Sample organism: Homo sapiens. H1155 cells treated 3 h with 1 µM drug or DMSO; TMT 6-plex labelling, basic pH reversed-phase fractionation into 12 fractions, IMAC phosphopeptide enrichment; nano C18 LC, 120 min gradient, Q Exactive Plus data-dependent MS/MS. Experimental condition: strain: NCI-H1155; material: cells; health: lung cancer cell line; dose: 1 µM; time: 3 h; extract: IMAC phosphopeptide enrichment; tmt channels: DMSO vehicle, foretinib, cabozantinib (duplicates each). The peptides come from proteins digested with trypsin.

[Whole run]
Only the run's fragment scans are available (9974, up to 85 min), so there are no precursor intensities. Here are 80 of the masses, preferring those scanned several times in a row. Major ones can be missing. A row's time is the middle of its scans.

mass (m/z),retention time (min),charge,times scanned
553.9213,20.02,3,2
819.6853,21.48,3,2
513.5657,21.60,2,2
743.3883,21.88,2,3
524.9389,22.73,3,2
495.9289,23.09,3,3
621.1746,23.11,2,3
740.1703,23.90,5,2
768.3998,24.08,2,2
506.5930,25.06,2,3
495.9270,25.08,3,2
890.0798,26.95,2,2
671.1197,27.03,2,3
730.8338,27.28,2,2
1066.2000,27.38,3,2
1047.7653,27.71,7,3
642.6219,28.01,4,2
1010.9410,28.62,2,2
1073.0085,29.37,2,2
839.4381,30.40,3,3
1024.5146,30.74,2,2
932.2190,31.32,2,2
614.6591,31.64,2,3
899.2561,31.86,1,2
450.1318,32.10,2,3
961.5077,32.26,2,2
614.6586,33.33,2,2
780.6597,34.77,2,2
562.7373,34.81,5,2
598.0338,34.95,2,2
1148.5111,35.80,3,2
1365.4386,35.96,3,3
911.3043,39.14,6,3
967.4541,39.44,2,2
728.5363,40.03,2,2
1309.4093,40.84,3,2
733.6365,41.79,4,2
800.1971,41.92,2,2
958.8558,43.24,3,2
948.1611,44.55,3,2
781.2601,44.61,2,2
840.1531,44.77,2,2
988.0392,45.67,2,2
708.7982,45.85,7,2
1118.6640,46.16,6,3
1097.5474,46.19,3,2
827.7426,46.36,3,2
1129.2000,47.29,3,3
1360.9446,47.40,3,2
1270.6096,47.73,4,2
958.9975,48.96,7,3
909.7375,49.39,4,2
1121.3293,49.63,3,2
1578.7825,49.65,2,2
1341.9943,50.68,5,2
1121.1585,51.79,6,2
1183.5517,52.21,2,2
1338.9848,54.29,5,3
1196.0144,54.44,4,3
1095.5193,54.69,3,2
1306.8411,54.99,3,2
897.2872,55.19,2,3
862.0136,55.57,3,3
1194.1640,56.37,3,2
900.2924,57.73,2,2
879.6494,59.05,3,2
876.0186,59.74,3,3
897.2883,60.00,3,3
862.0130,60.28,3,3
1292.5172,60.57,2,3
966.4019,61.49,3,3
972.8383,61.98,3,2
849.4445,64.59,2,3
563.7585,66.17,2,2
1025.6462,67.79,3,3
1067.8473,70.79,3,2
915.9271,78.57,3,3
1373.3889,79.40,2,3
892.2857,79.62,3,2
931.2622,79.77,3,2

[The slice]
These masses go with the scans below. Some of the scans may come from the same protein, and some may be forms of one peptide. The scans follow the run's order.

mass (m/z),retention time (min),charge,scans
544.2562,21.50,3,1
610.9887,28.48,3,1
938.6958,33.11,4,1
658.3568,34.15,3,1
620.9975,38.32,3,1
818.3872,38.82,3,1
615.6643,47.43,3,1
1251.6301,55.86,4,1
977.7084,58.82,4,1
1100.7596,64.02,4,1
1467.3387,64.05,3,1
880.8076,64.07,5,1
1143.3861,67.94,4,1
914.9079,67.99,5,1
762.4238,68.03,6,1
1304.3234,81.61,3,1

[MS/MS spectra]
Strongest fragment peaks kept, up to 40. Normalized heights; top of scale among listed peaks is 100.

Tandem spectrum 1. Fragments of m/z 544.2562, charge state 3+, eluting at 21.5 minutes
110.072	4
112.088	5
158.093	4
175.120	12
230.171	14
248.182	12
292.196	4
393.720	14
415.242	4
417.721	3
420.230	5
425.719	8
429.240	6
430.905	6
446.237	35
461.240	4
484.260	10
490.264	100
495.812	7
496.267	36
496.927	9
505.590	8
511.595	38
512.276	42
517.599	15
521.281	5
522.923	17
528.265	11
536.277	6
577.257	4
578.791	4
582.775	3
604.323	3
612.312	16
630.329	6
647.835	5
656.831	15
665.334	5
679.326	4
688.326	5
Proposed peptide: [+229.1629]-M[+15.9949]TSERAPS[+79.9663]PSSR
Estimated confidence: confident, 98%
From: Serine/arginine repetitive matrix protein 2 (SRRM2, Q9UQ35)
Fragment annotation: 175.120 (y1), 446.237 (y4), 577.257 (y10++), 425.719 (b5++), 461.240 (b6++), 158.093 (y1-NH3), 612.312 (y6-H3PO4), 420.230 (y8-H3PO4++), 528.265 (y10-H3PO4++), 578.791 (y11-H3PO4++), 630.329 (b4-CH4SO), 511.595 (precursor-H3PO4+++), 522.923 (precursor-CH4SO+++), 112.088 (Imm-R-NH3), 230.171 (intact tag)

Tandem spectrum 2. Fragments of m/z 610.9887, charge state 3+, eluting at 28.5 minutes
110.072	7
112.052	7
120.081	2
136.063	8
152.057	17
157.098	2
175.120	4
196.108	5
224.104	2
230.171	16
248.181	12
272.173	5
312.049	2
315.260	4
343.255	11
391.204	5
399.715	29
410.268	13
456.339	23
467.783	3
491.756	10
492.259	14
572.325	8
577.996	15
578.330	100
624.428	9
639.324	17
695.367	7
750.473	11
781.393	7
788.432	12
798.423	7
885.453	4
Proposed peptide: [+229.1629]-LLPAGS[+79.9663]PSPGSERPR picked at isotope +1
Estimated confidence: confident, 98%
From: Homeobox protein HMX2 (HMX2, A2RU54)
Fragment annotation: 175.120 (y1), 272.173 (y2), 798.423 (y7), 399.715 (y7++), 885.453 (y8), 491.756 (y9++), 343.255 (b1), 456.339 (b2), 624.428 (b4), 781.393 (y7-NH3), 391.204 (y7-NH3++), 695.367 (y14-H3PO4++), 750.473 (b6-H3PO4), 315.260 (a1), 577.996 (precursor-H3PO4+++), 230.171 (intact tag), 492.259 (y9++ 13C), 578.330 (precursor-H3PO4+++ 13C)

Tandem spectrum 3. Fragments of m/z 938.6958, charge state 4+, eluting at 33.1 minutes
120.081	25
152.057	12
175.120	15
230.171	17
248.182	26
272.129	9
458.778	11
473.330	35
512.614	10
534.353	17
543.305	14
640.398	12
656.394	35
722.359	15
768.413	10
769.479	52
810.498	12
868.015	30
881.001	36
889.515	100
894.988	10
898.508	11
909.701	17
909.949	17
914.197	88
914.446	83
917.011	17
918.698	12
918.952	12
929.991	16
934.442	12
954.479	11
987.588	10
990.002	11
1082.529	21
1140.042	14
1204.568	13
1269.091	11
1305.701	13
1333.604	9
Proposed peptide: [+229.1629]-QNALLFAEEEDGEAGAEDK[+229.1629]RS[+79.9663]QEETPGHR
Estimated confidence: possible, 45%
Other possibilities: [+229.1629]-QNALLFAEEEDGEAGAEDK[+229.1629]RSQEET[+79.9663]PGHR - possible, 40%
From: Neurosecretory protein VGF (VGF, O15240)
Fragment annotation for the first candidate: 175.120 (y1), 543.305 (b3), 656.394 (b4), 769.479 (b5), 987.588 (b7), 768.413 (y11-H3PO4++), 954.479 (y15-H3PO4++), 990.002 (y16-H3PO4++), 914.197 (precursor-H3PO4++++), 934.442 (precursor-NH3++++), 120.081 (Imm-F), 230.171 (intact tag), 914.446 (precursor-H3PO4++++ 13C)

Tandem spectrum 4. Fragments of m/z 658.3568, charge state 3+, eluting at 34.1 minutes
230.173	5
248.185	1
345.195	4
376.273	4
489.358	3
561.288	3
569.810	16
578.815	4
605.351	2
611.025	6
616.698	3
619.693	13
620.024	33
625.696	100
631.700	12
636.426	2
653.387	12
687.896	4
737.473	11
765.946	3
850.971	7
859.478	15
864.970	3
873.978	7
Proposed peptide: [+229.1629]-DRS[+79.9663]PSRLDTFLK[+229.1629]
Estimated confidence: probable, 95%
Other possibilities: [+229.1629]-DRSPS[+79.9663]RLDTFLK[+229.1629] - unlikely, 5%
From: Centrosomal protein of 135 kDa (CEP135, Q66GS9)
Fragment annotation for the first candidate: 376.273 (y1), 489.358 (y2), 636.426 (y3), 737.473 (y4), 653.387 (y9++), 345.195 (b1), 561.288 (b7++), 687.896 (y10-H3PO4++), 765.946 (y11-H3PO4++), 569.810 (b8-H3PO4++), 625.696 (precursor-H3PO4+++)

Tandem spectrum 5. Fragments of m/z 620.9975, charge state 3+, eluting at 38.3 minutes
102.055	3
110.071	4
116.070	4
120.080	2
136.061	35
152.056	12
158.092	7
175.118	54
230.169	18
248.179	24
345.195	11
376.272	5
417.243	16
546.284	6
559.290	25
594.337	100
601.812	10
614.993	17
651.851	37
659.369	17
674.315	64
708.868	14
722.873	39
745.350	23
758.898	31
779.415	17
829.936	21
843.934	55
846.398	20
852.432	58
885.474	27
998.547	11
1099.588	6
Proposed peptide: [+229.1629]-DVDDATLSRLELER
Estimated confidence: confident, 99%
From: Peripherin (PRPH, P41219)
Fragment annotation: 175.118 (y1), 417.243 (y3), 546.284 (y4), 659.369 (y5), 594.337 (y10++), 651.851 (y11++), 758.898 (y13++), 345.195 (b1), 559.290 (b3), 674.315 (b4), 745.350 (b5), 846.398 (b6), 601.812 (b9++), 722.873 (b11++), 779.415 (b12++), 843.934 (b13++), 158.092 (y1-NH3), 885.474 (y7-NH3), 614.993 (precursor-H2O+++), 102.055 (Imm-E), 230.169 (intact tag)

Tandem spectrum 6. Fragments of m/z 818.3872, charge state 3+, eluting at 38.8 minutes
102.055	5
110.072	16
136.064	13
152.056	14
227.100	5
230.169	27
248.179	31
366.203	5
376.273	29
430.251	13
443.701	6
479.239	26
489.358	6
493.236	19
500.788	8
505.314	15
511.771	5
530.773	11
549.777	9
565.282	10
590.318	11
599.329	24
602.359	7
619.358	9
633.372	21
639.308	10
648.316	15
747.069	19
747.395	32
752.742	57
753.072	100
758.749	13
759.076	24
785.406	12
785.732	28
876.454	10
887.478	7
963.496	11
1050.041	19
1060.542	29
Proposed peptide: [+229.1629]-RFS[+79.9663]EGVLQS[+79.9663]PSQDQEK[+229.1629]
Estimated confidence: confident, 99%
From: 182 kDa tankyrase-1-binding protein (TNKS1BP1, Q9C0C2)
Fragment annotation: 376.273 (y1), 505.314 (y2), 633.372 (y3), 876.454 (y5), 963.496 (y6), 1060.542 (y7), 530.773 (y7++), 443.701 (b5++), 493.236 (b6++), 549.777 (b7++), 565.282 (y8-H3PO4++), 602.359 (b3-H3PO4), 366.203 (b4-H3PO4++), 887.478 (b6-H3PO4), 500.788 (b7-H3PO4++), 648.316 (b9-H3PO4++), 102.055 (Imm-E), 230.169 (intact tag)

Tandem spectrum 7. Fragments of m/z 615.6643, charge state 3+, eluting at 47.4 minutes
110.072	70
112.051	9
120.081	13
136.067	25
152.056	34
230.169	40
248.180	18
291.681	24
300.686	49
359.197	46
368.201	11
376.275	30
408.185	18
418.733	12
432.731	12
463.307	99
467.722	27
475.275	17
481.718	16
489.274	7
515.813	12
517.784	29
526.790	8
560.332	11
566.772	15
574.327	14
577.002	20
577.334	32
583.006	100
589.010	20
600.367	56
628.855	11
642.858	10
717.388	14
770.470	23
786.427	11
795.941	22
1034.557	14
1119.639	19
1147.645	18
Proposed peptide: [+229.1629]-RFS[+79.9663]DFLGLHSK[+229.1629]
Estimated confidence: confident, 99%
From: Sorting nexin-2 (SNX2, O60749)
Fragment annotation: 376.275 (y1), 463.307 (y2), 600.367 (y3), 300.686 (y3++), 770.470 (y5), 515.813 (y7++), 408.185 (b4++), 481.718 (b5++), 566.772 (b7++), 291.681 (y3-H2O++), 717.388 (b4-H3PO4), 359.197 (b4-H3PO4++), 432.731 (b5-H3PO4++), 489.274 (b6-H3PO4++), 1034.557 (b7-H3PO4), 517.784 (b7-H3PO4++), 1147.645 (b8-H3PO4), 574.327 (b8-H3PO4++), 642.858 (b9-H3PO4++), 583.006 (precursor-H3PO4+++), 110.072 (Imm-H), 120.081 (Imm-F), 230.169 (intact tag)

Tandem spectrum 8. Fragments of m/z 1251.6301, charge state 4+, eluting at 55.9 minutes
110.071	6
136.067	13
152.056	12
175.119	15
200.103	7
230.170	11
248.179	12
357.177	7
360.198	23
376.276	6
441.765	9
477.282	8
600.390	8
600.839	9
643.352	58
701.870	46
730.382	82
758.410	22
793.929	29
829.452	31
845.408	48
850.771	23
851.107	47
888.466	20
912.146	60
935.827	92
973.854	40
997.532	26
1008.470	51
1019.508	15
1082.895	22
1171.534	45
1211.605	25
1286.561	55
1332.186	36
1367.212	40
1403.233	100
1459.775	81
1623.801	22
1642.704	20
Proposed peptide: [+229.1629]-K[+229.1629]HEAFESDLAAHQDRVEQIAAIAQELNELDYYDSPSVNAR picked at isotope +2
Estimated confidence: likely, 80%
Other possibilities: [+229.1629]-K[+229.1629]HEAFESDLAAHQDRVEQIAAIAQELN[+0.9840]ELDYYDSPSVNAR picked at isotope +1 - unlikely, 10%; [+229.1629]-K[+229.1629]HEAFESDLAAHQDRVEQIAAIAQ[+0.9840]ELNELDYYDSPSVNAR picked at isotope +1 - unlikely, 5%
From: Alpha-actinin-1 (ACTN1, P12814)
Fragment annotation for the first candidate: 175.119 (y1), 360.198 (y3), 643.352 (y6), 730.382 (y7), 845.408 (y8), 1008.470 (y9), 1171.534 (y10), 1286.561 (y11), 600.839 (b6++), 701.870 (b8++), 758.410 (b9++), 793.929 (b10++), 829.452 (b11++), 850.771 (b18+++), 1332.186 (b19++), 888.466 (b19+++), 912.146 (b20+++), 1403.233 (b21++), 935.827 (b21+++), 1459.775 (b22++), 1082.895 (b25+++), 357.177 (y7-NH3++), 200.103 (internal AQ), 110.071 (Imm-H), 230.170 (intact tag), 851.107 (b18+++ 13C)

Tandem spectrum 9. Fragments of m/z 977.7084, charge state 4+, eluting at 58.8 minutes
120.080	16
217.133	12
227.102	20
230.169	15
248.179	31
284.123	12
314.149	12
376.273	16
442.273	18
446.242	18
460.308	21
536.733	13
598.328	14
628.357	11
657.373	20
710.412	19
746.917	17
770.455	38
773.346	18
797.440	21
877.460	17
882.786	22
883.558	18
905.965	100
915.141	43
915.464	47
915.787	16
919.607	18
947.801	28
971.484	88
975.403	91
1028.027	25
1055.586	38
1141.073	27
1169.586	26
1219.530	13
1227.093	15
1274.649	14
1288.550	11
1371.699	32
Proposed peptide: [+229.1629]-SEPDDSDPFSFDGPEIMGC[+58.0055]TGC[+58.0055]QIDWK[+229.1629]K[+229.1629]
Estimated confidence: possible, 60%
Other possibilities: none of these - possible, 40%
From: Nucleosome assembly protein 1-like 1 (NAP1L1, P55209), if the peptide is right
Fragment annotation: 376.273 (y1), 919.607 (y3), 460.308 (y3++), 446.242 (b2), 773.346 (b5), 975.403 (b7), 1219.530 (b9), 1288.550 (b10-H2O), 284.123 (internal GPE), 120.080 (Imm-F), 230.169 (intact tag)

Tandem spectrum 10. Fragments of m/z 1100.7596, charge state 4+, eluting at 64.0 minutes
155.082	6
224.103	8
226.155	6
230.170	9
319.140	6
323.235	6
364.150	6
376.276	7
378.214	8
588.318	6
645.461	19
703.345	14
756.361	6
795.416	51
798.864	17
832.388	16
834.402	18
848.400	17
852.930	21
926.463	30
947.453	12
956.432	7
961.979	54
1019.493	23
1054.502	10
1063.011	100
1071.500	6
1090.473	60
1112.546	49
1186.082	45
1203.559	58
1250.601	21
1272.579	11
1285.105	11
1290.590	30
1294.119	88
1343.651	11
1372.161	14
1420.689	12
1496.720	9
Proposed peptide: [+229.1629]-TQEDEEEISTS[+79.9663]PGVSEFVSDAFDAC[+58.0055]NLNQEDLRK[+229.1629] picked at isotope +1
Estimated confidence: possible, 45%
Other possibilities: [+229.1629]-TQEDEEEISTSPGVSEFVS[+79.9663]DAFDAC[+58.0055]NLNQEDLRK[+229.1629] picked at isotope +1 - unlikely, 30%; [+229.1629]-TQEDEEEISTSPGVS[+79.9663]EFVSDAFDAC[+58.0055]NLNQEDLRK[+229.1629] picked at isotope +1 - unlikely, 5%; none of these - unlikely, 20%
From: Synapse-associated protein 1 (SYAP1, Q96A49), if the peptide is right
Fragment annotation for the first candidate: 376.276 (y1), 645.461 (y3), 323.235 (y3++), 834.402 (y19+++), 588.318 (b3), 703.345 (b4), 832.388 (b5), 1090.473 (b7), 1203.559 (b8), 1290.590 (b9), 1054.502 (y16-H2O++), 1272.579 (b9-H2O), 364.150 (internal SEF), 230.170 (intact tag)

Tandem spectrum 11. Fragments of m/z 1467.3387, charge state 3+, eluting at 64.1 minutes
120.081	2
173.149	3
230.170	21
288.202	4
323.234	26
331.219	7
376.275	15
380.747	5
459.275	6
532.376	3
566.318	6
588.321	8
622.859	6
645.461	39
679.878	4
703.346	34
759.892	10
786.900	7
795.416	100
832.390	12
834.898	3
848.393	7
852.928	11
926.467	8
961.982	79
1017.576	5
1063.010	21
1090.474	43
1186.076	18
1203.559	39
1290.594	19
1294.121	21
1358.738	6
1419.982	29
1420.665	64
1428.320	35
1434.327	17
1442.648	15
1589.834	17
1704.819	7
Proposed peptide: [+229.1629]-TQEDEEEISTS[+79.9663]PGVSEFVSDAFDAC[+58.0055]NLNQEDLRK[+229.1629] picked at isotope +1
Estimated confidence: possible, 60%
Other possibilities: [+229.1629]-TQEDEEEISTSPGVS[+79.9663]EFVSDAFDAC[+58.0055]NLNQEDLRK[+229.1629] picked at isotope +1 - unlikely, 10%; [+229.1629]-TQEDEEEISTSPGVSEFVS[+79.9663]DAFDAC[+58.0055]NLNQEDLRK[+229.1629] picked at isotope +1 - unlikely, 10%; none of these - unlikely, 20%
From: Synapse-associated protein 1 (SYAP1, Q96A49)
Fragment annotation for the first candidate: 376.275 (y1), 532.376 (y2), 645.461 (y3), 323.234 (y3++), 380.747 (y4++), 1017.576 (y6), 566.318 (y7++), 622.859 (y8++), 679.878 (y9++), 331.219 (b1), 459.275 (b2), 588.321 (b3), 703.346 (b4), 832.390 (b5), 1090.474 (b7), 1203.559 (b8), 1290.594 (b9), 786.900 (y11-H2O++), 1434.327 (precursor-H3PO4+++), 120.081 (Imm-F), 230.170 (intact tag)

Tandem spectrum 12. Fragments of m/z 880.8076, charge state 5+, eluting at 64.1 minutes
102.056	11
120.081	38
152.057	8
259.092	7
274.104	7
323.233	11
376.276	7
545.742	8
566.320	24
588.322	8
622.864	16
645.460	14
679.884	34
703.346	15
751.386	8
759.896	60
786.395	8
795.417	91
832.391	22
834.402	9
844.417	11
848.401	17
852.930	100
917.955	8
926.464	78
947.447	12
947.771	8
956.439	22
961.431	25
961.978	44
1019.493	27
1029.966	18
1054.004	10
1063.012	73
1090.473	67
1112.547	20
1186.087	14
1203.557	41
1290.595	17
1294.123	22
Proposed peptide: [+229.1629]-TQEDEEEISTS[+79.9663]PGVSEFVSDAFDAC[+58.0055]NLNQEDLRK[+229.1629] picked at isotope +1
Estimated confidence: likely, 65%
Other possibilities: [+229.1629]-TQEDEEEISTSPGVS[+79.9663]EFVSDAFDAC[+58.0055]NLNQEDLRK[+229.1629] picked at isotope +1 - unlikely, 10%; [+229.1629]-TQEDEEEISTSPGVSEFVS[+79.9663]DAFDAC[+58.0055]NLNQEDLRK[+229.1629] picked at isotope +1 - unlikely, 10%; none of these - unlikely, 15%
From: Synapse-associated protein 1 (SYAP1, Q96A49)
Fragment annotation for the first candidate: 376.276 (y1), 645.460 (y3), 323.233 (y3++), 566.320 (y7++), 622.864 (y8++), 679.884 (y9++), 834.402 (y19+++), 588.322 (b3), 703.346 (b4), 832.391 (b5), 961.431 (b6), 1090.473 (b7), 1203.557 (b8), 1290.595 (b9), 751.386 (y10-H2O++), 844.417 (y12-H2O++), 917.955 (y13-H2O++), 274.104 (internal SDA), 102.056 (Imm-E), 120.081 (Imm-F)

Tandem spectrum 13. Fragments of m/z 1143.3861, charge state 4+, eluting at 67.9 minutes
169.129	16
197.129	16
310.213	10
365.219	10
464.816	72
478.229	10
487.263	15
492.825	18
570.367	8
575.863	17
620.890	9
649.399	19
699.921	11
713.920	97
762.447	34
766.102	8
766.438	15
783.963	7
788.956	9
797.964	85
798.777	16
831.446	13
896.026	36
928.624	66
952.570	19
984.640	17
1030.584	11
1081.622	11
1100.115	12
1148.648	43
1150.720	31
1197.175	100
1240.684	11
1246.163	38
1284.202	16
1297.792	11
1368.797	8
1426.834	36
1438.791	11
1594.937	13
Proposed peptide: [+229.1629]-K[+229.1629]ILDPNTGEPAPVLSSPPPADVSTFLAFPS[+79.9663]PEK[+229.1629]LLR picked at isotope +2
Estimated confidence: probable, 90%
From: Ran GTPase-activating protein 1 (RANGAP1, P46060)
Fragment annotation: 984.640 (y6), 492.825 (y6++), 1246.163 (y20++), 928.624 (b4), 464.816 (b4++), 570.367 (b6++), 620.890 (b7++), 1297.792 (b8), 649.399 (b8++), 1426.834 (b9), 713.920 (b9++), 762.447 (b10++), 1594.937 (b11), 797.964 (b11++), 896.026 (b13++), 952.570 (b14++), 1150.720 (y8-H3PO4), 575.863 (y8-H3PO4++), 1100.115 (y18-H3PO4++), 1148.648 (y19-H3PO4++), 1197.175 (y20-H3PO4++), 1240.684 (y21-H3PO4++), 1284.202 (y22-H3PO4++), 788.956 (b11-H2O++), 197.129 (internal PV), 310.213 (internal PVL), 365.219 (internal PAPV), 478.229 (internal PPPAD)

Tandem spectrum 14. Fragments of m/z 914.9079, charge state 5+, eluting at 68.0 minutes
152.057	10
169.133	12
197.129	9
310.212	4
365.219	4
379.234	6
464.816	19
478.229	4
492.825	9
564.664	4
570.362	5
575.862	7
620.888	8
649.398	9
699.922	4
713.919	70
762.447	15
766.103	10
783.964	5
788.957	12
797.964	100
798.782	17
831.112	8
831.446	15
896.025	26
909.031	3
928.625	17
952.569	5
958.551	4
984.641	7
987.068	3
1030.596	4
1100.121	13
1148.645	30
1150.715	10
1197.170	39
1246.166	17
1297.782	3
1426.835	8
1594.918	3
Proposed peptide: [+229.1629]-K[+229.1629]ILDPNTGEPAPVLSSPPPADVSTFLAFPS[+79.9663]PEK[+229.1629]LLR picked at isotope +2
Estimated confidence: probable, 90%
From: Ran GTPase-activating protein 1 (RANGAP1, P46060)
Fragment annotation: 984.641 (y6), 492.825 (y6++), 1246.166 (y20++), 831.112 (y20+++), 928.625 (b4), 464.816 (b4++), 570.362 (b6++), 620.888 (b7++), 1297.782 (b8), 649.398 (b8++), 1426.835 (b9), 713.919 (b9++), 762.447 (b10++), 1594.918 (b11), 797.964 (b11++), 896.025 (b13++), 952.569 (b14++), 1150.715 (y8-H3PO4), 575.862 (y8-H3PO4++), 909.031 (y14-H3PO4++), 1100.121 (y18-H3PO4++), 1148.645 (y19-H3PO4++), 1197.170 (y20-H3PO4++), 788.957 (b11-H2O++), 1030.596 (b16-H2O++), 169.133 (internal PV-CO), 197.129 (internal PV), 310.212 (internal PVL), 365.219 (internal PAPV), 478.229 (internal PPPAD), 831.446 (y20+++ 13C)

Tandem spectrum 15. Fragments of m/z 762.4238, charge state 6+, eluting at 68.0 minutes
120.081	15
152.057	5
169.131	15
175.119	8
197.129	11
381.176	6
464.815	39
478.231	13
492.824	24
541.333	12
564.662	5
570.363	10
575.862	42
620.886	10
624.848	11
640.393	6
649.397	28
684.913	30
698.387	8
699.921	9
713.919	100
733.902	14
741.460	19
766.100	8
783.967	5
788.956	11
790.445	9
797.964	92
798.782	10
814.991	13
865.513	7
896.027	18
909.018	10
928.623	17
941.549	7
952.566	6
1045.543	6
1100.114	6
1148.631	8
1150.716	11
Proposed peptide: [+229.1629]-K[+229.1629]ILDPNTGEPAPVLSSPPPADVSTFLAFPS[+79.9663]PEK[+229.1629]LLR picked at isotope +1
Estimated confidence: confident, 99%
From: Ran GTPase-activating protein 1 (RANGAP1, P46060)
Fragment annotation: 175.119 (y1), 492.824 (y6++), 624.848 (y8++), 698.387 (y9++), 733.902 (y10++), 790.445 (y11++), 928.623 (b4), 464.815 (b4++), 570.363 (b6++), 620.886 (b7++), 649.397 (b8++), 713.919 (b9++), 797.964 (b11++), 896.027 (b13++), 952.566 (b14++), 1150.716 (y8-H3PO4), 575.862 (y8-H3PO4++), 684.913 (y10-H3PO4++), 741.460 (y11-H3PO4++), 814.991 (y12-H3PO4++), 865.513 (y13-H3PO4++), 1100.114 (y18-H3PO4++), 640.393 (b8-H2O++), 788.956 (b11-H2O++), 197.129 (internal PV), 381.176 (internal PPAD), 478.231 (internal PPPAD), 120.081 (Imm-F)

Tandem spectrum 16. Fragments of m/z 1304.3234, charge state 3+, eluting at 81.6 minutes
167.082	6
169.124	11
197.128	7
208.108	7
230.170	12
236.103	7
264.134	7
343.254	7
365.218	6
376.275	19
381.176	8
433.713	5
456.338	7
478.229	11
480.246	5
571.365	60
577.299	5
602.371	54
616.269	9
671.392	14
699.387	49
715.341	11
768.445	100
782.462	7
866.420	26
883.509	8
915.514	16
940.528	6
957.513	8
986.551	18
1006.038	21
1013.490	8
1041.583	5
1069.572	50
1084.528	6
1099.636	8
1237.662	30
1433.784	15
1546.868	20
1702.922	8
Proposed peptide: [+229.1629]-ILDPNTGEPAPVLSS[+79.9663]PPPADVSTFLAFPS[+79.9663]PEK[+229.1629] picked at isotope +2
Estimated confidence: probable, 90%
Other possibilities: [+229.1629]-ILDPNTGEPAPVLS[+79.9663]SPPPADVSTFLAFPS[+79.9663]PEK[+229.1629] picked at isotope +2 - unlikely, 10%
From: Ran GTPase-activating protein 1 (RANGAP1, P46060)
Fragment annotation for the first candidate: 376.275 (y1), 602.371 (y3), 866.420 (y5), 433.713 (y5++), 1013.490 (y6), 1084.528 (y7), 343.254 (b1), 456.338 (b2), 571.365 (b3), 782.462 (b5), 883.509 (b6), 940.528 (b7), 1069.572 (b8), 1237.662 (b10), 1433.784 (b12), 1546.868 (b13), 671.392 (y4-H3PO4), 768.445 (y5-H3PO4), 915.514 (y6-H3PO4), 986.551 (y7-H3PO4), 1099.636 (y8-H3PO4), 957.513 (y16-H3PO4++), 1006.038 (y17-H3PO4++), 1702.922 (b15-H3PO4), 1041.583 (a8), 197.128 (internal PV), 365.218 (internal PAPV), 381.176 (internal PPAD), 478.229 (internal PPPAD), 480.246 (internal PPADV), 577.299 (internal PPPADV), 230.170 (intact tag)

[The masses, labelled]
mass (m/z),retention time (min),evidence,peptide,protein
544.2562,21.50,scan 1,[+229.1629]-M[+15.9949]TSERAPS[+79.9663]PSSR,SRRM2
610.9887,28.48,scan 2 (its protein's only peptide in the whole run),[+229.1629]-LLPAGS[+79.9663]PSPGSERPR picked at isotope +1,HMX2 (rests on one peptide)
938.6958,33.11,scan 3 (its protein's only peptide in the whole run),[+229.1629]-QNALLFAEEEDGEAGAEDK[+229.1629]RS[+79.9663]QEETPGHR (site uncertain),VGF (rests on one peptide)
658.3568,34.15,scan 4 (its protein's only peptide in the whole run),[+229.1629]-DRS[+79.9663]PSRLDTFLK[+229.1629] (site uncertain),CEP135 (rests on one peptide)
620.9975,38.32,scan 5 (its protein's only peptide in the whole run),[+229.1629]-DVDDATLSRLELER,PRPH (rests on one peptide)
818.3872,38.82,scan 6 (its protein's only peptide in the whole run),[+229.1629]-RFS[+79.9663]EGVLQS[+79.9663]PSQDQEK[+229.1629],TNKS1BP1 (rests on one peptide)
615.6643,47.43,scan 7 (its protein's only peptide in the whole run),[+229.1629]-RFS[+79.9663]DFLGLHSK[+229.1629],SNX2 (rests on one peptide)
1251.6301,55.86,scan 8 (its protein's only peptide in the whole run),[+229.1629]-K[+229.1629]HEAFESDLAAHQDRVEQIAAIAQELNELDYYDSPSVNAR picked at isotope +2 (uncertain),ACTN1 (rests on one peptide)
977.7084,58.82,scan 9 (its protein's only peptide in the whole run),[+229.1629]-SEPDDSDPFSFDGPEIMGC[+58.0055]TGC[+58.0055]QIDWK[+229.1629]K[+229.1629] (uncertain),"NAP1L1, if the peptide is right (rests on one peptide)"
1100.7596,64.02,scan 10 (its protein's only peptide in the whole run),[+229.1629]-TQEDEEEISTS[+79.9663]PGVSEFVSDAFDAC[+58.0055]NLNQEDLRK[+229.1629] picked at isotope +1 (only a guess),"SYAP1, if the peptide is right (rests on one peptide)"
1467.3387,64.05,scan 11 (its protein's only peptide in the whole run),[+229.1629]-TQEDEEEISTS[+79.9663]PGVSEFVSDAFDAC[+58.0055]NLNQEDLRK[+229.1629] picked at isotope +1 (site uncertain),SYAP1 (rests on one peptide)
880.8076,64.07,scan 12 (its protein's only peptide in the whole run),[+229.1629]-TQEDEEEISTS[+79.9663]PGVSEFVSDAFDAC[+58.0055]NLNQEDLRK[+229.1629] picked at isotope +1 (site uncertain),SYAP1 (rests on one peptide)
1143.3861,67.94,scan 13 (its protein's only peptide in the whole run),[+229.1629]-K[+229.1629]ILDPNTGEPAPVLSSPPPADVSTFLAFPS[+79.9663]PEK[+229.1629]LLR picked at isotope +2,RANGAP1 (rests on one peptide)
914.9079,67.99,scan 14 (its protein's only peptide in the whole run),[+229.1629]-K[+229.1629]ILDPNTGEPAPVLSSPPPADVSTFLAFPS[+79.9663]PEK[+229.1629]LLR picked at isotope +2,RANGAP1 (rests on one peptide)
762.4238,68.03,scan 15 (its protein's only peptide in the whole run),[+229.1629]-K[+229.1629]ILDPNTGEPAPVLSSPPPADVSTFLAFPS[+79.9663]PEK[+229.1629]LLR picked at isotope +1,RANGAP1 (rests on one peptide)
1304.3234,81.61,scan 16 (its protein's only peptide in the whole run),[+229.1629]-ILDPNTGEPAPVLSS[+79.9663]PPPADVSTFLAFPS[+79.9663]PEK[+229.1629] picked at isotope +2 (site uncertain),RANGAP1 (rests on one peptide)

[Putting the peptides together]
- Scans 13, 14, 15 and 16: 2 peptides of Ran GTPase-activating protein 1 (RANGAP1, P46060). These scans cover residues 413-448 of its 587 residues.